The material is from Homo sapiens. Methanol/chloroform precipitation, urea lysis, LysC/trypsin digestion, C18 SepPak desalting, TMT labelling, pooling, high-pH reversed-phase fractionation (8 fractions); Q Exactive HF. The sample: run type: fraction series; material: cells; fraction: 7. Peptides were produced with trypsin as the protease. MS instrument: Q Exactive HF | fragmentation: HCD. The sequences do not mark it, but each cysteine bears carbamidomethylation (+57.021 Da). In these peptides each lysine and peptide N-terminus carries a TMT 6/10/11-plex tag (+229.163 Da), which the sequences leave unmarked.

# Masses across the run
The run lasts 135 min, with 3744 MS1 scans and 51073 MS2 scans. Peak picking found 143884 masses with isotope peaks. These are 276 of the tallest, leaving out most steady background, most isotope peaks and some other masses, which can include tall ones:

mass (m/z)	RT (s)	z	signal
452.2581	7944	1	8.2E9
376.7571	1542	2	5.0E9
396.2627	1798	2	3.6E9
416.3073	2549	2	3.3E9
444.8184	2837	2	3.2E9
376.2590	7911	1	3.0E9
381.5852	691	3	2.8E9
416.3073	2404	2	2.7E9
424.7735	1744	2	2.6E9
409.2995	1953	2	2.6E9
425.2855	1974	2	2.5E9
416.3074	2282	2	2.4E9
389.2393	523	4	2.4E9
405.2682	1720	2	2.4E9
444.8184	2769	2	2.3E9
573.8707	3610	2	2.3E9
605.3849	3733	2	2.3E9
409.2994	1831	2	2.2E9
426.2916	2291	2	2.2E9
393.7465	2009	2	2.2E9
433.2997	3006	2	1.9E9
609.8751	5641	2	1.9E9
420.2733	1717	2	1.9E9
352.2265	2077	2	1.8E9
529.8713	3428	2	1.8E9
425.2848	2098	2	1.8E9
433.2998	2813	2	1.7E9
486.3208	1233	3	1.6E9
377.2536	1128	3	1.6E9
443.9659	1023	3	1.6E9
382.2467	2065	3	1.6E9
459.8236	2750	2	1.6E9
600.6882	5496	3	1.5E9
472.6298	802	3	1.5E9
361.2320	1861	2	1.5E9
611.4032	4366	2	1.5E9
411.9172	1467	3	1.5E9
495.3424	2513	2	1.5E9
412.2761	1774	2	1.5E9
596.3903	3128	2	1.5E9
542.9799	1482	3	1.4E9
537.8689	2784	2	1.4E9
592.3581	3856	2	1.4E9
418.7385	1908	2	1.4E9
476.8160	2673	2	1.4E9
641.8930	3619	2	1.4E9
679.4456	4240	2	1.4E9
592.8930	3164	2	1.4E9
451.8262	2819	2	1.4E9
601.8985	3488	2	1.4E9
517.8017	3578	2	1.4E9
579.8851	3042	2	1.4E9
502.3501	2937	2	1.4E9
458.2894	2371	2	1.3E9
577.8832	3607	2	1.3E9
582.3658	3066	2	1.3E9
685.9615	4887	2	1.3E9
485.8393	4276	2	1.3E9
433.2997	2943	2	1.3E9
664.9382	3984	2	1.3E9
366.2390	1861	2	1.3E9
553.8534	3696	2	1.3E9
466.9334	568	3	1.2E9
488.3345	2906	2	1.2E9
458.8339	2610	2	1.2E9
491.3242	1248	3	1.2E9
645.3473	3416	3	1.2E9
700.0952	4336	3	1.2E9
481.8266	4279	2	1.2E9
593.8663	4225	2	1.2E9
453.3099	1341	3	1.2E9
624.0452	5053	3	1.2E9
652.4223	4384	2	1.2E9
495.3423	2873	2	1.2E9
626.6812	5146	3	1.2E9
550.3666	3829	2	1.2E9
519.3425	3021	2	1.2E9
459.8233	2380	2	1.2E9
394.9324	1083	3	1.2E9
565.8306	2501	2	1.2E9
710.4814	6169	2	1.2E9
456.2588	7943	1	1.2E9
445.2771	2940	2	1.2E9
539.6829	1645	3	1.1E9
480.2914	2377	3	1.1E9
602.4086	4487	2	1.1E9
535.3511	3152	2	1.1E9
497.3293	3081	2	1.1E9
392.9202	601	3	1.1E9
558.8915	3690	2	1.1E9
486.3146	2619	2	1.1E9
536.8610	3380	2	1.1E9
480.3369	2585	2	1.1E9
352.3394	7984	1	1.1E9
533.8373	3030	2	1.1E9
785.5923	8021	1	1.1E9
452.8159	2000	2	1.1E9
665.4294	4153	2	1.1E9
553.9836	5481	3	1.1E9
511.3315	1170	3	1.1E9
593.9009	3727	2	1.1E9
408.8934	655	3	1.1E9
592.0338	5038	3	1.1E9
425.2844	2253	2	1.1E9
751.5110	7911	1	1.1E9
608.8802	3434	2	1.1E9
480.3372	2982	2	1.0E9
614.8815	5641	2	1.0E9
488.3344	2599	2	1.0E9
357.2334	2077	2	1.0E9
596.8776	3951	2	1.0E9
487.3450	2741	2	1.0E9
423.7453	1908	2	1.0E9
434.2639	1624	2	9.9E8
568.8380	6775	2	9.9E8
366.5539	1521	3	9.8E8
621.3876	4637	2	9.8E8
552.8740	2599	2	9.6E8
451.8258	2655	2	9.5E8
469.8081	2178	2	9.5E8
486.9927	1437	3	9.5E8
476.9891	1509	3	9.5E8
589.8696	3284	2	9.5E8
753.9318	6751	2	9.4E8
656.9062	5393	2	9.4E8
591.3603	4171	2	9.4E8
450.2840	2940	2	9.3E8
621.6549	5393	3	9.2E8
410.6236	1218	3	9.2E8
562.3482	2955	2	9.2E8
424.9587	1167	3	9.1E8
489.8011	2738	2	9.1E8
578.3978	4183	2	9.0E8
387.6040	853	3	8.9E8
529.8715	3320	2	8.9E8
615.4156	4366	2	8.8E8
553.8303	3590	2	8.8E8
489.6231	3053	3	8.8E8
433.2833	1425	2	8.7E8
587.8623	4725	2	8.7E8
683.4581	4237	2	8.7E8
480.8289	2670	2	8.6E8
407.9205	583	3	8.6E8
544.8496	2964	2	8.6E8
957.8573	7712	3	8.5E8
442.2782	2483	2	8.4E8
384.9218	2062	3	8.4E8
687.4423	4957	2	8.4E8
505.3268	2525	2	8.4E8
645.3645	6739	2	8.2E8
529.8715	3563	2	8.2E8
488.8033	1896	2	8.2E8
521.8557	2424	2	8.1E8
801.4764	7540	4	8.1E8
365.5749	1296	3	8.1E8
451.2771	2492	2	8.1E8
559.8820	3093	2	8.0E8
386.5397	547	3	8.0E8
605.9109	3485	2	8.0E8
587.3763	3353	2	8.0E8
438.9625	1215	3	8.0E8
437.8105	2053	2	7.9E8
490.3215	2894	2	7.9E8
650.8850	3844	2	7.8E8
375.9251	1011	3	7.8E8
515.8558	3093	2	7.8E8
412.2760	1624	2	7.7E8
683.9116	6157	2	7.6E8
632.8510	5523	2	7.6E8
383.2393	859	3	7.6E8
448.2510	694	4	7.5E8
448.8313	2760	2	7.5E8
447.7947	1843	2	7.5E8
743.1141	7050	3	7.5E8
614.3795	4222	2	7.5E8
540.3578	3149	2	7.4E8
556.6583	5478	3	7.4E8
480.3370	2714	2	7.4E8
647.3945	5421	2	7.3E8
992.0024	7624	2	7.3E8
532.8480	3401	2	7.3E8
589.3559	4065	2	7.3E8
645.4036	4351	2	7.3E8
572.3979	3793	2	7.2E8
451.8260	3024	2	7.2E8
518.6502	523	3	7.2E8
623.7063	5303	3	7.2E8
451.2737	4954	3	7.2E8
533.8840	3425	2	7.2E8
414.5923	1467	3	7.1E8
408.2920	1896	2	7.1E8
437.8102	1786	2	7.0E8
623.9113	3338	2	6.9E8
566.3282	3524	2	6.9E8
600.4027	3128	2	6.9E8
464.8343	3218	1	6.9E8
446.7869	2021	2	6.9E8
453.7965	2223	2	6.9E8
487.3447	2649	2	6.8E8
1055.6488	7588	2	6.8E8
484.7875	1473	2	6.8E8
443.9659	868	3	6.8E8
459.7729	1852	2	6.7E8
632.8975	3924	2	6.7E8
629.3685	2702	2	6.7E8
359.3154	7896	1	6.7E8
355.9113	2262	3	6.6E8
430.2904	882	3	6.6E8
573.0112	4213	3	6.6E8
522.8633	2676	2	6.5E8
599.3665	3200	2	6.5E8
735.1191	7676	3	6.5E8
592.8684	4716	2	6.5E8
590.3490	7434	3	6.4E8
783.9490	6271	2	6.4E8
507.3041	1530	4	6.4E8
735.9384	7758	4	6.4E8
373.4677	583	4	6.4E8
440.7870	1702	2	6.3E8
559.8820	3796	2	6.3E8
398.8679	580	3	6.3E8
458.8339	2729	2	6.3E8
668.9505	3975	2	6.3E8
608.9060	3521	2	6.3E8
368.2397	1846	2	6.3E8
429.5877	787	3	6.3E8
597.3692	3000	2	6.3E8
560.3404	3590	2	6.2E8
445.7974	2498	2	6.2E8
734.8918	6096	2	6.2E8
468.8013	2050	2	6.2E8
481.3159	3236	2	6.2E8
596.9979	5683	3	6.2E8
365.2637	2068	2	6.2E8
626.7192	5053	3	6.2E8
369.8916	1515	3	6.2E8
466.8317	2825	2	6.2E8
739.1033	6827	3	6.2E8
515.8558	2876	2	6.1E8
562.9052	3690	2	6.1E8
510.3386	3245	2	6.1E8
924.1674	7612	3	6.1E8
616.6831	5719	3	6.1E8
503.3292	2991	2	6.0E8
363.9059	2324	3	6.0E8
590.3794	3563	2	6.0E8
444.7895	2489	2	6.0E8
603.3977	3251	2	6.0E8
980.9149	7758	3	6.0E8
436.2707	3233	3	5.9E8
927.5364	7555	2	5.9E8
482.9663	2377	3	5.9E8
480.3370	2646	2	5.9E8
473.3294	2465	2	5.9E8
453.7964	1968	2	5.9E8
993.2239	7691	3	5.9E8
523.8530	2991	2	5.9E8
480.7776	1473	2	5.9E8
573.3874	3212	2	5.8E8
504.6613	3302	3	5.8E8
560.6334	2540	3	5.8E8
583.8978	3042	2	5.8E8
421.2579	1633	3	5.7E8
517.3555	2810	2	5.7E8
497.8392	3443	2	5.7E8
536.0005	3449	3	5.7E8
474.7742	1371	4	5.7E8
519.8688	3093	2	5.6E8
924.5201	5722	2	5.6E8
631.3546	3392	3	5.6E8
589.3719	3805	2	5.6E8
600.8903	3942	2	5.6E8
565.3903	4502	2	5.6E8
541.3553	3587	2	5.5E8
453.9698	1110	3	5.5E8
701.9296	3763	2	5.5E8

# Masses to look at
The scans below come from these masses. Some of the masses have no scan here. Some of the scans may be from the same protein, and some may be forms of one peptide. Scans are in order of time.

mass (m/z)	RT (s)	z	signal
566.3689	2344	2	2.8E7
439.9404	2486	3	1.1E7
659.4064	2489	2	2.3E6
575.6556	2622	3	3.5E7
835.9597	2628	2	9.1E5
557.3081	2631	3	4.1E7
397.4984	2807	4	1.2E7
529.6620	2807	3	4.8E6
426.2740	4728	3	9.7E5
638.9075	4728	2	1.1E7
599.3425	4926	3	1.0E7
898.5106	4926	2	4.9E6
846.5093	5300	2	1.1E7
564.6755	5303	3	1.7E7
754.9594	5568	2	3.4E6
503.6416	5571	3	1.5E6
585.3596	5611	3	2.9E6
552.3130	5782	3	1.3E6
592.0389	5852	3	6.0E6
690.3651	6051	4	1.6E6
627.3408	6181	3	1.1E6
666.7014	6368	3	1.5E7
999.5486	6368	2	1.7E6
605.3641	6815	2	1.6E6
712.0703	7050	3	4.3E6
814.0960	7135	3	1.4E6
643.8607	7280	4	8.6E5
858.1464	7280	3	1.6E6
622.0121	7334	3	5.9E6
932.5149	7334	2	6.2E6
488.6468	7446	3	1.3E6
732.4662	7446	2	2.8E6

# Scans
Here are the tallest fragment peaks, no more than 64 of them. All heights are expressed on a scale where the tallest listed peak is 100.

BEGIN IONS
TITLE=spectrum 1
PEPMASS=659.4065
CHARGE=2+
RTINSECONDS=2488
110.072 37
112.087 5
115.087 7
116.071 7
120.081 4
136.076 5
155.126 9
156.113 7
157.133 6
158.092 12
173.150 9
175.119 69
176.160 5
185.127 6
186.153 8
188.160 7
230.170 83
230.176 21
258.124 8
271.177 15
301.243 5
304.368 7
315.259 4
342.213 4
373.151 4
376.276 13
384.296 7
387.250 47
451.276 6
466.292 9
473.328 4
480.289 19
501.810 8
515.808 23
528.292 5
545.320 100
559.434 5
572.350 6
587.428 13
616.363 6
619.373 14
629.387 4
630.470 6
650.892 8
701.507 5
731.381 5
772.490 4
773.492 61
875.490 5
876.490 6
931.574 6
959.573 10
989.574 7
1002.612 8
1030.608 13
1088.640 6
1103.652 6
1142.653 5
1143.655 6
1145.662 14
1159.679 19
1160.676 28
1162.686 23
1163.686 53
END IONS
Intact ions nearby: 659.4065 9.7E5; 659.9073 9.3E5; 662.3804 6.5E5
Peak annotations: 175.12 = y1 +R, 545.32 = y4 +WAL, 731.38 = y6 +AD, 587.43 = b1 +K, 773.49 = b3 +AD, 959.57 = b4 +W, 480.29 = b4^2+, 1030.61 = b5 +A, 515.81 = b5^2+, 572.35 = b6^2+ +L, 158.09 = y1-NH3, 271.18 = y2-NH3, 342.21 = y3-NH3, 528.29 = y4-NH3, 559.43 = a1, 630.47 = a2, 931.57 = a4, 1002.61 = a5, 650.89 = precursor-NH3^2+, 373.15 = int(ADW), 112.09 = imm. R-NH3, 230.17 = tag ion
What it could be: {"KADWALR": "probable, 90%"}
From: Ribonucleoside-diphosphate reductase subunit M2 B (RRM2B, Q7LG56) (or a close relative)

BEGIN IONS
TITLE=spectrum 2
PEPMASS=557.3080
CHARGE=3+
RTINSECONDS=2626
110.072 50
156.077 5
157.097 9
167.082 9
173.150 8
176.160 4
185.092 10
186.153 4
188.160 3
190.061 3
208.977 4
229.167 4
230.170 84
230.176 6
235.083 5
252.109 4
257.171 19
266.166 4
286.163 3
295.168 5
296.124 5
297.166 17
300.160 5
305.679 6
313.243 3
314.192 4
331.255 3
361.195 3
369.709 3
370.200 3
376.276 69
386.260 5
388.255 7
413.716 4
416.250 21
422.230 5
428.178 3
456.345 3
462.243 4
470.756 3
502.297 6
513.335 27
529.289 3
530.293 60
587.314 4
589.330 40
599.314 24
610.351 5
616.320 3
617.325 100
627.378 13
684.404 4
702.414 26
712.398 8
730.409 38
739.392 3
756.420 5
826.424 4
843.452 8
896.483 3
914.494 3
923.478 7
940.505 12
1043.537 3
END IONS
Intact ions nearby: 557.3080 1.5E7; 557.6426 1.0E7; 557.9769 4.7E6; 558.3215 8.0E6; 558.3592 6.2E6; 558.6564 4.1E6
Peak annotations: 376.28 = y1 +K, 513.34 = y2 +H, 257.17 = y2^2+, 627.38 = y3 +N, 314.19 = y3^2+, 756.42 = y4 +E, 843.45 = y5 +S, 422.23 = y5^2+, 940.51 = y6 +P, 470.76 = y6^2+, 416.25 = b1 +W, 530.29 = b2 +N, 617.33 = b3 +S, 730.41 = b4 +L, 914.49 = b6 +PS, 1043.54 = b7 +E, 610.35 = y3-NH3, 305.68 = y3-NH3^2+, 739.39 = y4-NH3, 369.71 = y4-H2O^2+, 370.20 = y4-NH3^2+, 826.42 = y5-NH3, 413.72 = y5-NH3^2+, 923.48 = y6-NH3, 462.24 = y6-NH3^2+, 599.31 = b3-H2O, 712.40 = b4-H2O, 896.48 = b6-H2O, 388.26 = a1, 502.30 = a2, 589.33 = a3, 702.41 = a4, 157.10 = int(PS-CO), 167.08 = int(PS-H2O), 185.09 = int(PS), 252.11 = int(NH), 428.18 = int(PSEN), 110.07 = imm. H, 230.17 = tag ion
What it could be: {"WNSLPSENHK": "secure, 99%"}
From: Mitochondrial import receptor subunit TOM34 (TOMM34, Q15785)

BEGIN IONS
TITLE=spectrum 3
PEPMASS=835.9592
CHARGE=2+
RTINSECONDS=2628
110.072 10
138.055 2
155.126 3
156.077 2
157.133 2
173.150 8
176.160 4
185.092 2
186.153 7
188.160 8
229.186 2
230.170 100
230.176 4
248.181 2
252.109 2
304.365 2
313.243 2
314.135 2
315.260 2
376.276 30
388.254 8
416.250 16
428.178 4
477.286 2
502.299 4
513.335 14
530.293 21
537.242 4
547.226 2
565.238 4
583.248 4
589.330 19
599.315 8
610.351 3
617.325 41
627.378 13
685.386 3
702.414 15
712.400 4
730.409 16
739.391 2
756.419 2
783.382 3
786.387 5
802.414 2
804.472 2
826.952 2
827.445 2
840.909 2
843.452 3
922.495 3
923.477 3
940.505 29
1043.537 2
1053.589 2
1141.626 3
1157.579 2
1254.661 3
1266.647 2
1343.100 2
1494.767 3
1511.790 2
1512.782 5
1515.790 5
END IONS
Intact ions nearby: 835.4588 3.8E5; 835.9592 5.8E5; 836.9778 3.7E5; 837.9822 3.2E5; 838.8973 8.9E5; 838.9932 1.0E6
Peak annotations: 376.28 = y1 +K, 513.34 = y2 +H, 627.38 = y3 +N, 756.42 = y4 +E, 843.45 = y5 +S, 940.51 = y6 +P, 1053.59 = y7 +L, 1254.66 = y9 +NS, 416.25 = b1 +W, 530.29 = b2 +N, 617.33 = b3 +S, 730.41 = b4 +L, 1043.54 = b7 +PSE, 1157.58 = b8 +N, 610.35 = y3-NH3, 739.39 = y4-NH3, 922.50 = y6-H2O, 923.48 = y6-NH3, 599.32 = b3-H2O, 712.40 = b4-H2O, 388.25 = a1, 502.30 = a2, 589.33 = a3, 702.41 = a4, 185.09 = int(PS), 252.11 = int(NH), 314.14 = int(PSE), 428.18 = int(PSEN), 565.24 = int(PSENH), 110.07 = imm. H, 230.17 = tag ion
What it could be: {"WNSLPSENHK via the M+1 peak": "secure, 99%"}
From: Mitochondrial import receptor subunit TOM34 (TOMM34, Q15785)

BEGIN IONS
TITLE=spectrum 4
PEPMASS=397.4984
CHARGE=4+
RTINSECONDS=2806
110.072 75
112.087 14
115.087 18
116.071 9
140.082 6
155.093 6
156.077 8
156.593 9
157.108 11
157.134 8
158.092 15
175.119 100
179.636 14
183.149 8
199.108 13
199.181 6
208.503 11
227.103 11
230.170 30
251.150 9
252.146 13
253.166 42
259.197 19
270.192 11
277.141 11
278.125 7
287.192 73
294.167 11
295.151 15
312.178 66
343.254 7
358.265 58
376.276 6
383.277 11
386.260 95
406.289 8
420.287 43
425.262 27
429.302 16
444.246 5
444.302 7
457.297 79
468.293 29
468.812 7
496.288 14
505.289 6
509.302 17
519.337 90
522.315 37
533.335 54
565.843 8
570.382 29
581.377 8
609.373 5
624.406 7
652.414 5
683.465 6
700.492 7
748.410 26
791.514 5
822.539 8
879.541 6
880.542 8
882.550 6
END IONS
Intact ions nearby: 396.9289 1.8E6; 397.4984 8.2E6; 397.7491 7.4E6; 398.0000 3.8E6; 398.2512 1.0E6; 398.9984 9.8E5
Peak annotations: 175.12 = y1 +R, 312.18 = y2 +H, 156.59 = y2^2+, 425.26 = y3 +L, 522.32 = y4 +P, 748.41 = y6 +PE, 509.30 = y8^2+ +LR, 565.84 = y9^2+ +L, 287.19 = b1 +G, 386.26 = b2 +V, 457.30 = b3 +A, 570.38 = b4 +L, 683.47 = b5 +L, 420.29 = b6^2+ +R, 468.81 = b7^2+ +P, 533.34 = b8^2+ +E, 157.11 = y1-H2O, 158.09 = y1-NH3, 294.17 = y2-H2O, 295.15 = y2-NH3, 505.29 = y4-NH3, 444.25 = y7-NH3^2+, 822.54 = b6-NH3, 259.20 = a1, 358.27 = a2, 429.30 = a3, 199.11 = int(PE-CO), 227.10 = int(PE), 251.15 = int(LH), 270.19 = int(LR), 383.28 = int(LLR), 496.29 = int(LRPE), 110.07 = imm. H, 112.09 = imm. R-NH3, 230.17 = tag ion
What it could be: {"GVALLRPEPLHR": "secure, 99%"}
From: Phosphatidylserine lipase ABHD16A (ABHD16A, O95870)

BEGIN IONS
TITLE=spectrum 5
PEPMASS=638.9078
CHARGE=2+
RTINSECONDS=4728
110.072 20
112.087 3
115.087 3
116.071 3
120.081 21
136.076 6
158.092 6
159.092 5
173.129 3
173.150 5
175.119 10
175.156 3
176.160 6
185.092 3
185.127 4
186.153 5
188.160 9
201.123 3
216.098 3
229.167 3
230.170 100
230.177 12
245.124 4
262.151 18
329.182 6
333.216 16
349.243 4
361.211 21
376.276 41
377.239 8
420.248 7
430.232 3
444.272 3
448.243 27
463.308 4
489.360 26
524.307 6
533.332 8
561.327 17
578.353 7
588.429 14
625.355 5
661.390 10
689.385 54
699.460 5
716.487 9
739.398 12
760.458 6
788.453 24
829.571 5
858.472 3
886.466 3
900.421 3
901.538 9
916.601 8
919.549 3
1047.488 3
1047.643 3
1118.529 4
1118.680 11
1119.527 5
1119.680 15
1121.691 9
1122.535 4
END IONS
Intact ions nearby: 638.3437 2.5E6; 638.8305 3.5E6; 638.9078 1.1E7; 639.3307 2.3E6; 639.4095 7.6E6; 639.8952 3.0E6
Peak annotations: 376.28 = y1 +K, 489.36 = y2 +I, 588.43 = y3 +V, 716.49 = y4 +Q, 829.57 = y5 +L, 916.60 = y6 +S, 361.21 = b1 +M, 448.24 = b2 +S, 561.33 = b3 +L, 689.39 = b4 +Q, 788.45 = b5 +V, 901.54 = b6 +I, 699.46 = y4-NH3, 430.23 = b2-H2O, 333.22 = a1, 420.25 = a2, 533.33 = a3, 661.39 = a4, 760.46 = a5, 173.13 = int(SL-CO), 201.12 = int(SL), 329.18 = int(SLQ), 230.17 = tag ion
What it could be: {"MSLQVIK": "secure, 99%"}
From: NACHT, LRR and PYD domains-containing protein 2 (NLRP2, Q9NX02)

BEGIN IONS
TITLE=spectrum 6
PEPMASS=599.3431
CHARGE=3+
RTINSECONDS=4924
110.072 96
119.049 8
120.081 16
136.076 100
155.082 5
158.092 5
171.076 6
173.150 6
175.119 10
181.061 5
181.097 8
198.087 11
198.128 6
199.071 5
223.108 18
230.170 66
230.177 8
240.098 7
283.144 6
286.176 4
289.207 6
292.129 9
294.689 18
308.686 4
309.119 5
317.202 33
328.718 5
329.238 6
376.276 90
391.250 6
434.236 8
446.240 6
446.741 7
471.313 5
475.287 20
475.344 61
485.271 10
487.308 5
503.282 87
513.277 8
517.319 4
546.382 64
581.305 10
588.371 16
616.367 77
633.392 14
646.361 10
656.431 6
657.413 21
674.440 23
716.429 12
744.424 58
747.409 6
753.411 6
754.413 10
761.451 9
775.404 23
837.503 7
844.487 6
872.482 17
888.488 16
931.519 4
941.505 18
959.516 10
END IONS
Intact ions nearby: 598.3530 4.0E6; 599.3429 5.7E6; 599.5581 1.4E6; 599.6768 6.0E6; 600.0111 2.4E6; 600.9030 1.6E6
Peak annotations: 376.28 = y1 +K, 475.34 = y2 +V, 546.38 = y3 +A, 674.44 = y4 +Q, 837.50 = y5 +Y, 317.20 = b1 +S, 503.28 = b2 +W, 616.37 = b3 +L, 744.42 = b4 +Q, 872.48 = b5 +Q, 959.52 = b6 +S, 656.43 = y4-H2O, 657.41 = y4-NH3, 485.27 = b2-H2O, 941.51 = b6-H2O, 289.21 = a1, 475.29 = a2, 588.37 = a3, 716.43 = a4, 844.49 = a5, 931.52 = a6, 292.13 = int(YQ), 136.08 = imm. Y, 230.17 = tag ion
What it could be: {"SWLQQSYQAVK": "secure, 99%"}
From: BSD domain-containing protein 1 (BSDC1, Q9NW68)
Probable co-eluting peptide: VTSEELHYFVQNHFTSAR (4+, m/z 599.31): 175.12 = y1, 434.24 = y4, 517.32 = b3, 581.31 = y5, 646.36 = b4, 775.40 = b5, 888.49 = b6

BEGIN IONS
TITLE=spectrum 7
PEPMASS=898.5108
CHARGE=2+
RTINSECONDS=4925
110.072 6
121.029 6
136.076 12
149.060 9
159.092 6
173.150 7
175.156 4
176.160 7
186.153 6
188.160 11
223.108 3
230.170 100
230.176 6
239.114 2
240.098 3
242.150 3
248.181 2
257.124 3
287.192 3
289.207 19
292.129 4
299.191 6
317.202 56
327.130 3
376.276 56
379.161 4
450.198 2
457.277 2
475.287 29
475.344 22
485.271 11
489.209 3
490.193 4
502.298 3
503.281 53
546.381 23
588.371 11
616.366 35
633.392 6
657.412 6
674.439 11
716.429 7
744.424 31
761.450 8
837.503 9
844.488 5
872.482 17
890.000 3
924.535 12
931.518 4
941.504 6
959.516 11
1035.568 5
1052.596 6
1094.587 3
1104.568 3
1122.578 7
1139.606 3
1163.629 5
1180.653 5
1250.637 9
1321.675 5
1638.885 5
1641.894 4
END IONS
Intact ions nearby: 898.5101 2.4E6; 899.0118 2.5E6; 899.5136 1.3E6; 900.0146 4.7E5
Same neutral mass as scan 6, at another charge and at about the same time. Recurring here: that scan's b4, b5, b6, y1, y2, y3, y4 and y5.
Peak annotations: 376.28 = y1 +K, 475.34 = y2 +V, 546.38 = y3 +A, 674.44 = y4 +Q, 837.50 = y5 +Y, 924.54 = y6 +S, 1052.60 = y7 +Q, 1180.65 = y8 +Q, 317.20 = b1 +S, 503.28 = b2 +W, 616.37 = b3 +L, 744.42 = b4 +Q, 872.48 = b5 +Q, 959.52 = b6 +S, 1122.58 = b7 +Y, 1250.64 = b8 +Q, 1321.68 = b9 +A, 657.41 = y4-NH3, 1035.57 = y7-NH3, 1163.63 = y8-NH3, 485.27 = b2-H2O, 941.50 = b6-H2O, 1104.57 = b7-H2O, 289.21 = a1, 475.29 = a2, 588.37 = a3, 716.43 = a4, 844.49 = a5, 931.52 = a6, 1094.59 = a7, 890.00 = precursor-NH3^2+, 242.15 = int(LQ), 257.12 = int(QQ), 292.13 = int(YQ), 379.16 = int(QSY), 450.20 = int(SYQA), 136.08 = imm. Y, 159.09 = imm. W, 230.17 = tag ion
What it could be: {"SWLQQSYQAVK": "secure, 99%"}
From: BSD domain-containing protein 1 (BSDC1, Q9NW68)

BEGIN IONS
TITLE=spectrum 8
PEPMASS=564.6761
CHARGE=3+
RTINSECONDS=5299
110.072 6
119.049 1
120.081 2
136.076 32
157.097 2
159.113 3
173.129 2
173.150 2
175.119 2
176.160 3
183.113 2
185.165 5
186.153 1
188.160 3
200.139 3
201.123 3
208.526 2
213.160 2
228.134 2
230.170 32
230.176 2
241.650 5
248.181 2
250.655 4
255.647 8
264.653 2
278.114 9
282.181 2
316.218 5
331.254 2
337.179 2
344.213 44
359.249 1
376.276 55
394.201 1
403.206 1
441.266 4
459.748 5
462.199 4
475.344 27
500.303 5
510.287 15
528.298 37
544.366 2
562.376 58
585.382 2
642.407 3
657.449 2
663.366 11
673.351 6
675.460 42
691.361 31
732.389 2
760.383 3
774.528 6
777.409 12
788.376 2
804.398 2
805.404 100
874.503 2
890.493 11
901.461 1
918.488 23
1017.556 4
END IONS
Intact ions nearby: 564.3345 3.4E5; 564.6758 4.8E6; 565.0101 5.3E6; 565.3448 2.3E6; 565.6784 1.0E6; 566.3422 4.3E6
Peak annotations: 376.28 = y1 +K, 475.34 = y2 +V, 562.38 = y3 +S, 675.46 = y4 +I, 774.53 = y5 +V, 344.21 = b1 +N, 441.27 = b2 +P, 528.30 = b3 +S, 691.36 = b4 +Y, 805.40 = b5 +N, 918.49 = b6 +L, 1017.56 = b7 +V, 359.25 = y1-NH3, 544.37 = y3-H2O, 657.45 = y4-H2O, 510.29 = b3-H2O, 673.35 = b4-H2O, 788.38 = b5-NH3, 901.46 = b6-NH3, 316.22 = a1, 500.30 = a3, 663.37 = a4, 777.41 = a5, 890.49 = a6, 173.13 = int(IS-CO), 183.11 = int(IS-H2O), 185.17 = int(LV-CO), 200.14 = int(NL-CO), 201.12 = int(IS), 213.16 = int(LV), 228.13 = int(NL), 278.11 = int(YN), 462.20 = int(PSYN), 136.08 = imm. Y, 230.17 = tag ion
What it could be: {"NPSYNLVISVK": "secure, 99%"}
From: Cadherin-17 (CDH17, Q12864)

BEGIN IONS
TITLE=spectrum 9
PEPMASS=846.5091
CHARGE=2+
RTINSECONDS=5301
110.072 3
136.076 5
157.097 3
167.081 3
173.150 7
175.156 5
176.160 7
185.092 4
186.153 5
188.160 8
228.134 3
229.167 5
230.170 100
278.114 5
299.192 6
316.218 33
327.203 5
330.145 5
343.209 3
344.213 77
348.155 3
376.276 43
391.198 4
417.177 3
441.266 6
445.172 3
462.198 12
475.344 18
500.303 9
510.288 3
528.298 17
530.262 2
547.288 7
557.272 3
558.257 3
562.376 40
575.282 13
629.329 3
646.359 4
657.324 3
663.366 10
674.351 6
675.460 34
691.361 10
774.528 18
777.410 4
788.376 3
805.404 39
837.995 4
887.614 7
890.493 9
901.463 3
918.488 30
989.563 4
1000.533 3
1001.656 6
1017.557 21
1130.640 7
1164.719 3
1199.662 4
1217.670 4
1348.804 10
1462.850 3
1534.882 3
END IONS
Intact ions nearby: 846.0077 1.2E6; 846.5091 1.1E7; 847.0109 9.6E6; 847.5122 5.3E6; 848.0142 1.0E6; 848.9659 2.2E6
Same neutral mass as scan 8, at another charge and at about the same time. Recurring here: scan 8's b5, b6, b7, y1, y2, y3, y4 and y5.
Peak annotations: 376.28 = y1 +K, 475.34 = y2 +V, 562.38 = y3 +S, 675.46 = y4 +I, 774.53 = y5 +V, 887.61 = y6 +L, 1001.66 = y7 +N, 1164.72 = y8 +Y, 1348.80 = y10 +PS, 344.21 = b1 +N, 441.27 = b2 +P, 528.30 = b3 +S, 691.36 = b4 +Y, 805.40 = b5 +N, 918.49 = b6 +L, 1017.56 = b7 +V, 1130.64 = b8 +I, 1217.67 = b9 +S, 510.29 = b3-H2O, 788.38 = b5-NH3, 901.46 = b6-NH3, 1000.53 = b7-NH3, 1199.66 = b9-H2O, 316.22 = a1, 500.30 = a3, 663.37 = a4, 777.41 = a5, 890.49 = a6, 989.56 = a7, 838.00 = precursor-NH3^2+, 157.10 = int(PS-CO), 167.08 = int(PS-H2O), 185.09 = int(PS), 228.13 = int(NL), 278.11 = int(YN), 327.20 = int(NLV), 330.15 = int(PSY-H2O), 348.16 = int(PSY), 391.20 = int(YNL), 462.20 = int(PSYN), 575.28 = int(PSYNL), 674.35 = int(PSYNLV), 136.08 = imm. Y, 230.17 = tag ion
What it could be: {"NPSYNLVISVK": "secure, 99%"}
From: Cadherin-17 (CDH17, Q12864)

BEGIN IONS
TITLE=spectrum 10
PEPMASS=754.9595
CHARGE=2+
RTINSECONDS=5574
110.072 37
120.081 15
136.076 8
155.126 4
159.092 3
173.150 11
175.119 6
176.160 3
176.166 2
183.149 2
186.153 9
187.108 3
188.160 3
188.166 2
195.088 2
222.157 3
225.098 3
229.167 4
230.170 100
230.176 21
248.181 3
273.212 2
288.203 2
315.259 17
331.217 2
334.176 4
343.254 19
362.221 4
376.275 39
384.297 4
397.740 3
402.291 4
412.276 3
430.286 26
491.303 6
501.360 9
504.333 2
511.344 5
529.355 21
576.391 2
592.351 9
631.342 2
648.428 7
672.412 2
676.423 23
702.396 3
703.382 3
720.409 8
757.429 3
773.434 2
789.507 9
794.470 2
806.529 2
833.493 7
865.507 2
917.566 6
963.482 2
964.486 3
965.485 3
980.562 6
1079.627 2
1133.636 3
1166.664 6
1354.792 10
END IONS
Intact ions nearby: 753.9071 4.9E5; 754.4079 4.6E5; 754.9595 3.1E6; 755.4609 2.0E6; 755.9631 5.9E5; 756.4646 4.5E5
Peak annotations: 376.28 = y1 +K, 491.30 = y2 +D, 592.35 = y3 +T, 720.41 = y4 +Q, 833.49 = y5 +I, 980.56 = y6 +F, 1079.63 = y7 +V, 1166.66 = y8 +S, 343.25 = b1 +I, 430.29 = b2 +S, 529.36 = b3 +V, 676.42 = b4 +F, 789.51 = b5 +I, 917.57 = b6 +Q, 1133.64 = b8 +TD, 702.40 = y4-H2O, 703.38 = y4-NH3, 412.28 = b2-H2O, 511.34 = b3-H2O, 315.26 = a1, 402.29 = a2, 501.36 = a3, 648.43 = a4, 187.11 = int(SV), 334.18 = int(SVF), 120.08 = imm. F, 230.17 = tag ion
What it could be: {"ISVFIQTDK": "secure, 99%"}
From: CD109 antigen (CD109, Q6YHK3)

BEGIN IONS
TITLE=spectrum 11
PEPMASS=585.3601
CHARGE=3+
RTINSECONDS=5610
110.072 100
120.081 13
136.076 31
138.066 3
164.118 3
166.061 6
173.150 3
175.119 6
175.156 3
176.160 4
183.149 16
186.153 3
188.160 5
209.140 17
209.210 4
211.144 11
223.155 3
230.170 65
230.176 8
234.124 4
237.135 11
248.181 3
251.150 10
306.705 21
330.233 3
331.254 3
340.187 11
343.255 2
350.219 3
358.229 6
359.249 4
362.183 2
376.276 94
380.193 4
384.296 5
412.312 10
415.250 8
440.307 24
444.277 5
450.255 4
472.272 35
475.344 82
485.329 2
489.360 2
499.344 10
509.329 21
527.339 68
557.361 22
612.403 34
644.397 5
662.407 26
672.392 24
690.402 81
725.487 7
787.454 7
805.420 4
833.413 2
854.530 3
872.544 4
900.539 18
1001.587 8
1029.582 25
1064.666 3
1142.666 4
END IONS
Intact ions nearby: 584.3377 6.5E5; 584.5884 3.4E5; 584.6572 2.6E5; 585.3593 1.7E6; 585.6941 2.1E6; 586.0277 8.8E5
Peak annotations: 376.28 = y1 +K, 475.34 = y2 +V, 612.40 = y3 +H, 306.71 = y3^2+, 725.49 = y4 +I, 854.53 = y5 +E, 1064.67 = y7 +PL, 440.31 = b2 +PL, 527.34 = b3 +S, 690.40 = b4 +Y, 787.45 = b5 +P, 900.54 = b6 +L, 1029.58 = b7 +E, 1142.67 = b8 +I, 359.25 = y1-NH3, 509.33 = b3-H2O, 672.39 = b4-H2O, 412.31 = a2, 499.34 = a3, 662.41 = a4, 872.54 = a6, 1001.59 = a7, 183.15 = int(PL-CO), 209.14 = int(HV-CO), 211.14 = int(PL), 223.16 = int(IH-CO), 237.14 = int(HV), 251.15 = int(IH), 340.19 = int(PLE), 350.22 = int(IHV), 362.18 = int(EIH-H2O), 380.19 = int(EIH), 110.07 = imm. H, 136.08 = imm. Y, 230.17 = tag ion
What it could be: {"PLSYPLEIHVK": "secure, 99%"}
From: Cadherin-17 (CDH17, Q12864)

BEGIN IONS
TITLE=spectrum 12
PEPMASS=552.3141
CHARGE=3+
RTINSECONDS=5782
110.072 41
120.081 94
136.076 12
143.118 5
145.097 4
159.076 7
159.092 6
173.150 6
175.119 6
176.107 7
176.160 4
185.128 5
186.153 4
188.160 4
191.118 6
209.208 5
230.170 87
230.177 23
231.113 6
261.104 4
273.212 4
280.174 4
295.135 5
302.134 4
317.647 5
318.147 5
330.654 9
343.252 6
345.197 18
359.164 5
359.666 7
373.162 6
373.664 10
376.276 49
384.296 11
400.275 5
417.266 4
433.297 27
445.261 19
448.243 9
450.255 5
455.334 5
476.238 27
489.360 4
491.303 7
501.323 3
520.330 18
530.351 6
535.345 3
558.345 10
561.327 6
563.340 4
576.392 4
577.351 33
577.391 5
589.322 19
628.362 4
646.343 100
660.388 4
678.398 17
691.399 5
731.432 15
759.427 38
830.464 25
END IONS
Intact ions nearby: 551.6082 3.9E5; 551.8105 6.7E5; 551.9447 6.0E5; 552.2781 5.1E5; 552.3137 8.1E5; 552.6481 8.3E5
Peak annotations: 376.28 = y1 +K, 433.30 = y2 +G, 520.33 = y3 +S, 577.35 = y4 +G, 678.40 = y5 +T, 345.20 = b1 +D, 476.24 = b2 +M, 589.32 = b3 +I, 646.34 = b4 +G, 759.43 = b5 +I, 830.46 = b6 +A, 280.17 = y4-H2O^2+, 660.39 = y5-H2O, 448.24 = a2, 561.33 = a3, 731.43 = a5, 159.08 = int(TG), 185.13 = int(IA), 120.08 = imm. F, 230.17 = tag ion
What it could be: {"DMIGIAFTGSGK": "secure, 99%"}
From: Probable ATP-dependent RNA helicase DDX41 (DDX41, Q9UJV9)

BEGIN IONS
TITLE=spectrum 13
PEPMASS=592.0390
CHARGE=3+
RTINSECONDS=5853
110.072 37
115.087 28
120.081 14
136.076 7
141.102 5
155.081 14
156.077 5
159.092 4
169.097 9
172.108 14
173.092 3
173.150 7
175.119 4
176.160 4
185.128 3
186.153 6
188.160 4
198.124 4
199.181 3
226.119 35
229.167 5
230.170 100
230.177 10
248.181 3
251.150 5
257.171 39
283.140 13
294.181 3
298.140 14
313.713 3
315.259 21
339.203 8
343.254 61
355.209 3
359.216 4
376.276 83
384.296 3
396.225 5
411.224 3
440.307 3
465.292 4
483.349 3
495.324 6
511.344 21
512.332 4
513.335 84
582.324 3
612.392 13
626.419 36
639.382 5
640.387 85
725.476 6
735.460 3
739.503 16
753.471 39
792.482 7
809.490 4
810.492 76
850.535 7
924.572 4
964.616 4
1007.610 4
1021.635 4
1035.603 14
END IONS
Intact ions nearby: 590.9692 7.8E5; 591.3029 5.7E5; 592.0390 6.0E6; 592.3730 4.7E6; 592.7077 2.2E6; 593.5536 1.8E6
Peak annotations: 376.28 = y1 +K, 513.34 = y2 +H, 257.17 = y2^2+, 626.42 = y3 +L, 313.71 = y3^2+, 739.50 = y4 +L, 964.62 = y6 +PQ, 1021.64 = y7 +G, 343.25 = b1 +L, 440.31 = b2 +P, 511.34 = b3 +A, 640.39 = b4 +E, 753.47 = b5 +L, 810.49 = b6 +G, 1035.60 = b8 +PQ, 495.32 = y2-H2O, 850.54 = y5-NH3, 735.46 = b5-H2O, 792.48 = b6-H2O, 315.26 = a1, 483.35 = a3, 612.39 = a4, 725.48 = a5, 1007.61 = a8, 141.10 = int(PA-CO), 155.08 = int(GP), 169.10 = int(PA), 198.12 = int(PQ-CO), 226.12 = int(PQ), 251.15 = int(LH), 283.14 = int(GPQ), 298.14 = int(PAE), 339.20 = int(PQL), 396.23 = int(LGPQ), 411.22 = int(PAEL), 110.07 = imm. H, 230.17 = tag ion
What it could be: {"LPAELGPQLLHK": "secure, 99%"}
From: COMM domain-containing protein 8 (COMMD8, Q9NX08)

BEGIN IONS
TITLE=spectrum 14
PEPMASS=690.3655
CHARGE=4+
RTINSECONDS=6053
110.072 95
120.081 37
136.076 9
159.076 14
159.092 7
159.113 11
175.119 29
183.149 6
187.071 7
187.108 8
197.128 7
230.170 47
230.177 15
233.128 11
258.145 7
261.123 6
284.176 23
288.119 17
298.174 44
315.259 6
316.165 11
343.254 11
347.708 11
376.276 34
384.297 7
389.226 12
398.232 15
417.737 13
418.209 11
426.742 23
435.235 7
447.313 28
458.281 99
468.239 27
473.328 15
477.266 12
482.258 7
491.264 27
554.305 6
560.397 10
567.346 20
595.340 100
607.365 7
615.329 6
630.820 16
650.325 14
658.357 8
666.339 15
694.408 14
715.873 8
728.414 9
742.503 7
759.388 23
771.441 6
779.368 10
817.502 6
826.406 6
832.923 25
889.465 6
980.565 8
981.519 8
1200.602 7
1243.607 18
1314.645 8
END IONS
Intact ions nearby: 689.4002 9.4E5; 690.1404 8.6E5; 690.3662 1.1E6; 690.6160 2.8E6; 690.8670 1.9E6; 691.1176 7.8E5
Peak annotations: 175.12 = y1 +R, 435.24 = y3 +PY, 650.33 = y6 +AGS, 779.37 = y7 +E, 468.24 = y8^2+ +R, 630.82 = y11^2+ +PLD, 666.34 = y12^2+ +A, 715.87 = y13^2+ +V, 759.39 = y14^2+ +S, 832.92 = y15^2+ +F, 889.47 = y16^2+ +I, 343.25 = b1 +I, 458.28 = b2 +D, 595.34 = b3 +H, 298.17 = b3^2+, 694.41 = b4 +V, 347.71 = b4^2+, 398.23 = b5^2+ +T, 426.74 = b6^2+ +G, 981.52 = b7 +E, 491.26 = b7^2+, 418.21 = y3-NH3, 1243.61 = y11-NH3, 1314.65 = y12-NH3, 389.23 = b5-H2O^2+, 417.74 = b6-H2O^2+, 482.26 = b7-H2O^2+, 315.26 = a1, 567.35 = a3, 159.08 = int(TG), 159.11 = int(SV-CO), 187.07 = int(GE), 187.11 = int(SV), 233.13 = int(PY-CO), 258.15 = int(VTG), 261.12 = int(PY), 288.12 = int(TGE), 110.07 = imm. H, 120.08 = imm. F, 136.08 = imm. Y, 230.17 = tag ion
What it could be: {"IDHVTGEIFSVAPLDREAGSPYR": "secure, 99%"}
From: Cadherin-17 (CDH17, Q12864)

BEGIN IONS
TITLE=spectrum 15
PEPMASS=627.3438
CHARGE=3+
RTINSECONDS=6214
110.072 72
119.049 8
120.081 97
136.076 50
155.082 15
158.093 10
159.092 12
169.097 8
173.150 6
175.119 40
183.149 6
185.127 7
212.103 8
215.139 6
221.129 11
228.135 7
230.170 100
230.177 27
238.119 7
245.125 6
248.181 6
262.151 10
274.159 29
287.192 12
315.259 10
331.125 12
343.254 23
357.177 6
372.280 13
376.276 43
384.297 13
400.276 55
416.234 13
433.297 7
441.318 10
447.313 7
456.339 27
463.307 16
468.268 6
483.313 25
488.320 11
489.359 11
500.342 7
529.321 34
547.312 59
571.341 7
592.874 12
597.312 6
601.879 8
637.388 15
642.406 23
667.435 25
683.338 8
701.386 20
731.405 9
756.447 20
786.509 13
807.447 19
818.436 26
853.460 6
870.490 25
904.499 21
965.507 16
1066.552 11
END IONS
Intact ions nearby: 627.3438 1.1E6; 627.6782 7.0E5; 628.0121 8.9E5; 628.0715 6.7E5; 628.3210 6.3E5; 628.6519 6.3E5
Peak annotations: 175.12 = y1 +R, 262.15 = y2 +S, 488.32 = y4 +LI, 731.41 = y6 +NE, 818.44 = y7 +S, 965.51 = y8 +F, 1066.55 = y9 +T, 287.19 = b1 +G, 400.28 = b2 +L, 547.31 = b3 +M[Oxidation], 701.39 = b5 +PG, 158.09 = y1-NH3, 245.13 = y2-NH3, 483.31 = b3-CH4SO, 637.39 = b5-CH4SO, 372.28 = a2, 331.13 = int(SNE), 357.18 = int(NEL), 120.08 = imm. F, 230.17 = tag ion
What it could be: {"GLM[Oxidation]PGLTFSNELISR": "secure, 99%"}
From: Ribonucleoside-diphosphate reductase subunit M2 B (RRM2B, Q7LG56) (or a close relative)

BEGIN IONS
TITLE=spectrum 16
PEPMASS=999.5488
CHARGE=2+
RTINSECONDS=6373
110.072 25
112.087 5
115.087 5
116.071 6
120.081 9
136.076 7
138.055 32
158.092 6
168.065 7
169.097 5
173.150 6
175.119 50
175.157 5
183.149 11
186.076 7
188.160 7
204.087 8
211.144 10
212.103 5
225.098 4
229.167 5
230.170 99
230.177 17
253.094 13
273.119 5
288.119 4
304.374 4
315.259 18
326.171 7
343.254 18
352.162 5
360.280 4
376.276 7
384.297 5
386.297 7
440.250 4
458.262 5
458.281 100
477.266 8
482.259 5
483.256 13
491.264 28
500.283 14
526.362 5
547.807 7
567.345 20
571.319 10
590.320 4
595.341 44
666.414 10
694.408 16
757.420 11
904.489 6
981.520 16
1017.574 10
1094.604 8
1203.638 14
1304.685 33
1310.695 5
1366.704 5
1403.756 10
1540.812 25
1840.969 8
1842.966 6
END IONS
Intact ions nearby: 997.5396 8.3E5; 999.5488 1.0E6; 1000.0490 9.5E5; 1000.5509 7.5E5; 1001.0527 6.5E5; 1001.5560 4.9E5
Relative to scan 14, the neutral mass is about 760.35 Da lighter. Shared peaks include that scan's b1, b2, b3, b4, b7 and y1.
Peak annotations: 175.12 = y1 +R, 500.28 = y4 +PLD, 571.32 = y5 +A, 757.42 = y7 +SV, 904.49 = y8 +F, 1017.57 = y9 +I, 1203.64 = y11 +GE, 1304.69 = y12 +T, 1403.76 = y13 +V, 1540.81 = y14 +H, 343.25 = b1 +I, 458.28 = b2 +D, 595.34 = b3 +H, 694.41 = b4 +V, 981.52 = b7 +TGE, 1094.60 = b8 +I, 547.81 = b8^2+, 158.09 = y1-NH3, 273.12 = y2-NH3, 483.26 = y4-NH3, 1310.70 = b10-H2O, 315.26 = a1, 567.35 = a3, 666.41 = a4, 169.10 = int(AP), 183.15 = int(PL-CO), 211.14 = int(PL), 225.10 = int(DH-CO), 253.09 = int(DH), 288.12 = int(TGE), 326.17 = int(PLD), 352.16 = int(DHV), 110.07 = imm. H, 112.09 = imm. R-NH3, 120.08 = imm. F, 230.17 = tag ion
What it could be: {"IDHVTGEIFSVAPLDR": "secure, 99%"}
From: Cadherin-17 (CDH17, Q12864)

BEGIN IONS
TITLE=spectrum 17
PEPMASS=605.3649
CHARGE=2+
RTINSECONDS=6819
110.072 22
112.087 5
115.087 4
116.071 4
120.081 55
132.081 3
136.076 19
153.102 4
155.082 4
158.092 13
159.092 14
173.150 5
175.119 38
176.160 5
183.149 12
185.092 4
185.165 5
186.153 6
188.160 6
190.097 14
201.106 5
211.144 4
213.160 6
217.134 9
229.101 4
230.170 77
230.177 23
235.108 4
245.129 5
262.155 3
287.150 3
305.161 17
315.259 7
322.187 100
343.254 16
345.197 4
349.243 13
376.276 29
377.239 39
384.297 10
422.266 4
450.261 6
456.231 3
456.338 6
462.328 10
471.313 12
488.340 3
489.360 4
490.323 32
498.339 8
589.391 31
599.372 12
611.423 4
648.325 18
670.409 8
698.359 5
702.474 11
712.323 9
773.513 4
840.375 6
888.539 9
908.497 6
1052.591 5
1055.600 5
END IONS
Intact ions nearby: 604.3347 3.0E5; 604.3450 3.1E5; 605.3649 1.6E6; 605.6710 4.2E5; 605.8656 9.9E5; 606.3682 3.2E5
Peak annotations: 175.12 = y1 +R, 322.19 = y2 +F, 377.24 = b1 +F, 490.32 = b2 +I, 589.39 = b3 +V, 702.47 = b4 +I, 773.51 = b5 +A, 888.54 = b6 +D, 158.09 = y1-NH3, 305.16 = y2-NH3, 349.24 = a1, 462.33 = a2, 185.17 = int(IV-CO), 213.16 = int(IV), 112.09 = imm. R-NH3, 120.08 = imm. F, 230.17 = tag ion
What it could be: {"FIVIADFR": "secure, 99%"}
From: Ribose-5-phosphate isomerase (RPIA, P49247)

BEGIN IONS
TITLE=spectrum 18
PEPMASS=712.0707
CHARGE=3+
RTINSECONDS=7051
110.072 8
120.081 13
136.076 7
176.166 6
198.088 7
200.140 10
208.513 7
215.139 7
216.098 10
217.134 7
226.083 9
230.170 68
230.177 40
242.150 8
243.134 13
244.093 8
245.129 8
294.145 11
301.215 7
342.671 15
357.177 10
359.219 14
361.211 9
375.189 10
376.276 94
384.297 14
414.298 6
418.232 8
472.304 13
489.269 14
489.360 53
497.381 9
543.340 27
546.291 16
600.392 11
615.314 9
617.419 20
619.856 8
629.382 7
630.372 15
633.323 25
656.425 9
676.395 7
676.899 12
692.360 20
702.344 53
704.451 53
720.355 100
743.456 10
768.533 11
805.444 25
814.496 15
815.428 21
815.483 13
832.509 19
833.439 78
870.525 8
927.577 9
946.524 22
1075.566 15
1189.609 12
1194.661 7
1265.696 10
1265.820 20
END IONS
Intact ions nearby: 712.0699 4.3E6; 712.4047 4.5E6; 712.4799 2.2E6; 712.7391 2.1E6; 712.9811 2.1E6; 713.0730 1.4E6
Peak annotations: 376.28 = y1 +K, 489.36 = y2 +L, 617.42 = y3 +Q, 704.45 = y4 +S, 832.51 = y5 +Q, 361.21 = b1 +M, 418.23 = b2 +G, 489.27 = b3 +A, 546.29 = b4 +G, 633.32 = b5 +S, 720.36 = b6 +S, 833.44 = b7 +I, 946.52 = b8 +I, 1075.57 = b9 +E, 1189.61 = b10 +N, 600.39 = y3-NH3, 814.50 = y5-H2O, 815.48 = y5-NH3, 927.58 = y6-H2O, 615.31 = b5-H2O, 702.34 = b6-H2O, 815.43 = b7-H2O, 692.36 = a6, 805.44 = a7, 198.09 = int(QS-H2O), 215.14 = int(IE-CO), 216.10 = int(QS), 226.08 = int(EN-H2O), 242.15 = int(LQ), 243.13 = int(IE), 244.09 = int(EN), 357.18 = int(IEN), 230.17 = tag ion
What it could be: {"MGAGSSIIENLQSQLK": "secure, 99%"}
From: TATA element modulatory factor (TMF1, P82094)

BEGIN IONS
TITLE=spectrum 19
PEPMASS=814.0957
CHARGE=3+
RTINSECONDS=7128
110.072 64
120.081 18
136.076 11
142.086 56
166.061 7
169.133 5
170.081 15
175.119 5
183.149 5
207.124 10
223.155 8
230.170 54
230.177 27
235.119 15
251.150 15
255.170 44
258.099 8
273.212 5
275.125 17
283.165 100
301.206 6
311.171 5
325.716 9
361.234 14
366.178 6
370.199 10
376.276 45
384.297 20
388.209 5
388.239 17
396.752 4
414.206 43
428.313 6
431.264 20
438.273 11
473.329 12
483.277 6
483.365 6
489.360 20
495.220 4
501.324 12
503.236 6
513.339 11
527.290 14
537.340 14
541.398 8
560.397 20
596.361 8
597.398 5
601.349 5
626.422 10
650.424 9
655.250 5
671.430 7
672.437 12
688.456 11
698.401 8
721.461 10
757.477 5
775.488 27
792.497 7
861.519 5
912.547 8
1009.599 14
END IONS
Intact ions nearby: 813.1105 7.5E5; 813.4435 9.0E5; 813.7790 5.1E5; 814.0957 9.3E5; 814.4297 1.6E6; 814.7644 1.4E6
Peak annotations: no assignments
What it could be: no peptide assigned

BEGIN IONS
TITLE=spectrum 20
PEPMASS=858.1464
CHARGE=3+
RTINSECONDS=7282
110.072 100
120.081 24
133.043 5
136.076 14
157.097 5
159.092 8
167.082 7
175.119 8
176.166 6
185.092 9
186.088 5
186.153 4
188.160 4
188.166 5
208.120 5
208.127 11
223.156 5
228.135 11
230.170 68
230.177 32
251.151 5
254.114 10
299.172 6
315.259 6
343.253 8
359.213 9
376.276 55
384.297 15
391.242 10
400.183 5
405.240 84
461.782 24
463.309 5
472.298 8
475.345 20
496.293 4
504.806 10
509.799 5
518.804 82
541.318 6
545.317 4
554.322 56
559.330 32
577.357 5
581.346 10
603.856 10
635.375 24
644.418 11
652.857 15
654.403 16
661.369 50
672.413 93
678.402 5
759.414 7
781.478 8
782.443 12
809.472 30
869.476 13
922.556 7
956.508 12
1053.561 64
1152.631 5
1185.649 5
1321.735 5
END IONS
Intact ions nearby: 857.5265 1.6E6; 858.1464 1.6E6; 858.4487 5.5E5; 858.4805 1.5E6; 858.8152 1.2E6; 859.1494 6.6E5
Peak annotations: 376.28 = y1 +K, 475.35 = y2 +V, 635.38 = y3 +C, 782.44 = y4 +F, 869.48 = y5 +S, 956.51 = y6 +S, 1053.56 = y7 +P, 1152.63 = y8 +V, 359.21 = b1 +E, 472.30 = b2 +I, 559.33 = b3 +S, 672.41 = b4 +L, 809.47 = b5 +H, 405.24 = b5^2+, 922.56 = b6 +L, 461.78 = b6^2+, 518.80 = b7^2+ +N, 554.32 = b8^2+ +A, 603.86 = b9^2+ +V, 1321.74 = b10 +D, 661.37 = b10^2+, 541.32 = b3-H2O, 654.40 = b4-H2O, 509.80 = b7-H2O^2+, 545.32 = b8-H2O^2+, 652.86 = b10-NH3^2+, 644.42 = a4, 781.48 = a5, 157.10 = int(PS-CO), 167.08 = int(PS-H2O), 185.09 = int(PS), 186.09 = int(NA), 223.16 = int(LH-CO), 228.14 = int(LN), 251.15 = int(LH), 299.17 = int(LNA), 400.18 = int(NAVD), 110.07 = imm. H, 120.08 = imm. F, 133.04 = imm. C(cam), 230.17 = tag ion
What it could be: {"EISLHLNAVDVVPSSFCVK": "secure, 99%"}
From: NACHT, LRR and PYD domains-containing protein 2 (NLRP2, Q9NX02)

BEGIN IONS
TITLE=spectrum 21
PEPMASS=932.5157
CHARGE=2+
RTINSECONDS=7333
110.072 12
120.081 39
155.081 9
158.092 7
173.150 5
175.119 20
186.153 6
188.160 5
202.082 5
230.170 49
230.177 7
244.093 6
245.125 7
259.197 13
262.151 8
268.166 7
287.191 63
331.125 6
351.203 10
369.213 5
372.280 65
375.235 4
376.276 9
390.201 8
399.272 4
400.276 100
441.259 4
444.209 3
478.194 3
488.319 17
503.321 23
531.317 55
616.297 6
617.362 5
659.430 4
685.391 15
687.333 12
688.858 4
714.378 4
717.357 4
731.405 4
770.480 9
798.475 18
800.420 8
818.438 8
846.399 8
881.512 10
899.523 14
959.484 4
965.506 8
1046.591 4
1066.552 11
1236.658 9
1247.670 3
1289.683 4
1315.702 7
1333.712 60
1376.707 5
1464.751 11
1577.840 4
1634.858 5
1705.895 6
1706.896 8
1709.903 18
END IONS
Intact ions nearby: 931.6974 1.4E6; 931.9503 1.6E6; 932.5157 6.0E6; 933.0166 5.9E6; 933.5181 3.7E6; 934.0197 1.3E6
Against scan 15, the neutral mass is about 15.99 Da lighter. Recurring here: scan 15's b2, y1, y2, y4, y6, y7, y8 and y9. Shifted by that mass: that scan's b3 to 531.32, b5 to 685.39.
Peak annotations: 175.12 = y1 +R, 262.15 = y2 +S, 375.24 = y3 +I, 488.32 = y4 +L, 617.36 = y5 +E, 731.41 = y6 +N, 818.44 = y7 +S, 965.51 = y8 +F, 1066.55 = y9 +T, 1236.66 = y11 +GL, 1333.71 = y12 +P, 1464.75 = y13 +M, 1577.84 = y14 +L, 287.19 = b1 +G, 400.28 = b2 +L, 531.32 = b3 +M, 685.39 = b5 +PG, 798.48 = b6 +L, 899.52 = b7 +T, 1046.59 = b8 +F, 1247.67 = b10 +SN, 1376.71 = b11 +E, 158.09 = y1-NH3, 245.13 = y2-NH3, 714.38 = y6-NH3, 800.42 = y7-H2O, 1315.70 = y12-H2O, 881.51 = b7-H2O, 259.20 = a1, 372.28 = a2, 503.32 = a3, 770.48 = a6, 155.08 = int(PG), 202.08 = int(SN), 244.09 = int(NE), 268.17 = int(PGL), 331.13 = int(SNE), 369.21 = int(PGLT), 444.21 = int(SNEL), 478.19 = int(FSNE), 120.08 = imm. F, 230.17 = tag ion
What it could be: {"GLMPGLTFSNELISR": "secure, 99%"}
From: Ribonucleoside-diphosphate reductase subunit M2 B (RRM2B, Q7LG56) (or a close relative)

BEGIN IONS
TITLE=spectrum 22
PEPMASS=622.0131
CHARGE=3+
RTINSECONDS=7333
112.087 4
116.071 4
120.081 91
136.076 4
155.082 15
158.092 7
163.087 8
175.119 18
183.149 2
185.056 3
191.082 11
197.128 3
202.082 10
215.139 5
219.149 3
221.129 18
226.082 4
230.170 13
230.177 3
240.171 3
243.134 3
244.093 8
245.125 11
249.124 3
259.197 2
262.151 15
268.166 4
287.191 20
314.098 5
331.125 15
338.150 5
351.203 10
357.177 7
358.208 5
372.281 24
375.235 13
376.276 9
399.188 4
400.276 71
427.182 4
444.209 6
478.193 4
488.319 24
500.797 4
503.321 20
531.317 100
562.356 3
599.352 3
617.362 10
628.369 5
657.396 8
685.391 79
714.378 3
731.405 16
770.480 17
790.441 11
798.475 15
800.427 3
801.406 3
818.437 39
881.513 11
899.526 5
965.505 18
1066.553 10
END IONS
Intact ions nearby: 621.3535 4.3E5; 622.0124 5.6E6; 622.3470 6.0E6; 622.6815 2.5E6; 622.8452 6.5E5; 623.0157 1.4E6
The same neutral mass as scan 21, in a different charge state and at about the same time. Shared peaks include scan 21's y2, y3, y4, y5, y6, y7, y8 and y9.
Peak annotations: 175.12 = y1 +R, 262.15 = y2 +S, 375.24 = y3 +I, 488.32 = y4 +L, 617.36 = y5 +E, 731.41 = y6 +N, 818.44 = y7 +S, 965.51 = y8 +F, 1066.55 = y9 +T, 287.19 = b1 +G, 400.28 = b2 +L, 531.32 = b3 +M, 628.37 = b4 +P, 685.39 = b5 +G, 798.48 = b6 +L, 899.53 = b7 +T, 158.09 = y1-NH3, 245.13 = y2-NH3, 358.21 = y3-NH3, 599.35 = y5-H2O, 714.38 = y6-NH3, 800.43 = y7-H2O, 801.41 = y7-NH3, 881.51 = b7-H2O, 259.20 = a1, 372.28 = a2, 503.32 = a3, 657.40 = a5, 770.48 = a6, 155.08 = int(PG), 197.13 = int(LT-H2O), 202.08 = int(SN), 215.14 = int(LT), 221.13 = int(TF-CO), 226.08 = int(NE-H2O), 243.13 = int(EL), 244.09 = int(NE), 249.12 = int(TF), 268.17 = int(PGL), 331.13 = int(SNE), 357.18 = int(NEL), 444.21 = int(SNEL), 478.19 = int(FSNE), 112.09 = imm. R-NH3, 120.08 = imm. F, 230.17 = tag ion
What it could be: {"GLMPGLTFSNELISR": "secure, 99%"}
From: Ribonucleoside-diphosphate reductase subunit M2 B (RRM2B, Q7LG56) (or a close relative)

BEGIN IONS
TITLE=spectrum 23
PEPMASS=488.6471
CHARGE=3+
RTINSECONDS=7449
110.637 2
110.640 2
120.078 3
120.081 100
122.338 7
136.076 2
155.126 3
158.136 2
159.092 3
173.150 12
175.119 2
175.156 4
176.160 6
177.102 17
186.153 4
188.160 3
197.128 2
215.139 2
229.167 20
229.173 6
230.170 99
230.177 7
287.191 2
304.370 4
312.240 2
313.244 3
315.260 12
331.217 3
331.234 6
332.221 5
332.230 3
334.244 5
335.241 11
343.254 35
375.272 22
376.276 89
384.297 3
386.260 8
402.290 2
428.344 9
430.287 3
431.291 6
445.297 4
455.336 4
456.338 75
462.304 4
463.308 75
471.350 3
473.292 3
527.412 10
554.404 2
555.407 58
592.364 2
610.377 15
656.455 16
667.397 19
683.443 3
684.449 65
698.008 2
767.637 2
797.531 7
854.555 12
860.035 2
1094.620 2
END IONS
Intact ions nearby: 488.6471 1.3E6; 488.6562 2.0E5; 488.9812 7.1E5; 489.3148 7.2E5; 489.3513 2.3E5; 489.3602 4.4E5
Peak annotations: 376.28 = y1 +K, 463.31 = y2 +S, 610.38 = y3 +F, 667.40 = y4 +G, 343.25 = b1 +L, 456.34 = b2 +L, 555.41 = b3 +V, 684.45 = b4 +E, 797.53 = b5 +L, 854.56 = b6 +G, 445.30 = y2-H2O, 592.36 = y3-H2O, 315.26 = a1, 428.34 = a2, 527.41 = a3, 656.46 = a4, 120.08 = imm. F, 230.17 = tag ion
What it could be: {"LLVELGFSK": "secure, 99%"}
From: Ribonucleoside-diphosphate reductase subunit M2 B (RRM2B, Q7LG56)

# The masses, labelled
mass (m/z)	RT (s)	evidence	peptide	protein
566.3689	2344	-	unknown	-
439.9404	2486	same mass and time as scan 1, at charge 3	KADWALR	RRM2B (or a close relative)
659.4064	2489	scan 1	KADWALR	RRM2B (or a close relative)
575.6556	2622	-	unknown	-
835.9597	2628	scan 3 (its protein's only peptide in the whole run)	WNSLPSENHK via the M+1 peak	TOMM34 (rests on one peptide)
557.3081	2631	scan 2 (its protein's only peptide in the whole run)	WNSLPSENHK	TOMM34 (rests on one peptide)
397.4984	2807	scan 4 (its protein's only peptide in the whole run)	GVALLRPEPLHR	ABHD16A (rests on one peptide)
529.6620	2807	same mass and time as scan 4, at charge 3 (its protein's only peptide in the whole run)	GVALLRPEPLHR	ABHD16A (rests on one peptide)
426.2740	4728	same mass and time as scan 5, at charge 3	MSLQVIK	NLRP2
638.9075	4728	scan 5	MSLQVIK	NLRP2
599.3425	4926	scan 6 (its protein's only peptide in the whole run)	SWLQQSYQAVK	BSDC1 (rests on one peptide)
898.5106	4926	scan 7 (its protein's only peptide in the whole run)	SWLQQSYQAVK	BSDC1 (rests on one peptide)
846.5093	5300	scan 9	NPSYNLVISVK	CDH17
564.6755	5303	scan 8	NPSYNLVISVK	CDH17
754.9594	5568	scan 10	ISVFIQTDK	CD109
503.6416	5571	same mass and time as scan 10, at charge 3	ISVFIQTDK	CD109
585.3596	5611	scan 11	PLSYPLEIHVK	CDH17
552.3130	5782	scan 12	DMIGIAFTGSGK	DDX41
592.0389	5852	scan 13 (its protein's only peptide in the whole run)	LPAELGPQLLHK	COMMD8 (rests on one peptide)
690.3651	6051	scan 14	IDHVTGEIFSVAPLDREAGSPYR	CDH17
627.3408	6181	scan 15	GLM[Oxidation]PGLTFSNELISR	RRM2B (or a close relative)
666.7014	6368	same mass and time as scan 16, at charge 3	IDHVTGEIFSVAPLDR	CDH17
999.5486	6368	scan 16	IDHVTGEIFSVAPLDR	CDH17
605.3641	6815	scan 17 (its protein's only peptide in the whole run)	FIVIADFR	RPIA (rests on one peptide)
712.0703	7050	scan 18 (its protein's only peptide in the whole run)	MGAGSSIIENLQSQLK	TMF1 (rests on one peptide)
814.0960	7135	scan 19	unknown	-
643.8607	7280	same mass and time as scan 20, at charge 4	EISLHLNAVDVVPSSFCVK	NLRP2
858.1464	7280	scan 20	EISLHLNAVDVVPSSFCVK	NLRP2
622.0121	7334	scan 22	GLMPGLTFSNELISR	RRM2B (or a close relative)
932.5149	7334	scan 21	GLMPGLTFSNELISR	RRM2B (or a close relative)
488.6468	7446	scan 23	LLVELGFSK	RRM2B
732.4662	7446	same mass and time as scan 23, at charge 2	LLVELGFSK	RRM2B

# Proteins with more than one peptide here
- Scans 1, 15, 21, 22 and 23: 3 peptides of Ribonucleoside-diphosphate reductase subunit M2 B (RRM2B, Q7LG56). These scans cover residues 168-174, 212-226 and 293-301 of its 351 residues. 2 of the peptides could also come from a close relative.
- Scans 5 and 20: 2 peptides of NACHT, LRR and PYD domains-containing protein 2 (NLRP2, Q9NX02). These scans cover residues 627-645 and 653-659 of its 1062 residues.
- Scans 8, 9, 11, 14 and 16: 4 peptides of Cadherin-17 (CDH17, Q12864). These scans cover residues 204-214, 319-329 and 612-634 of its 832 residues.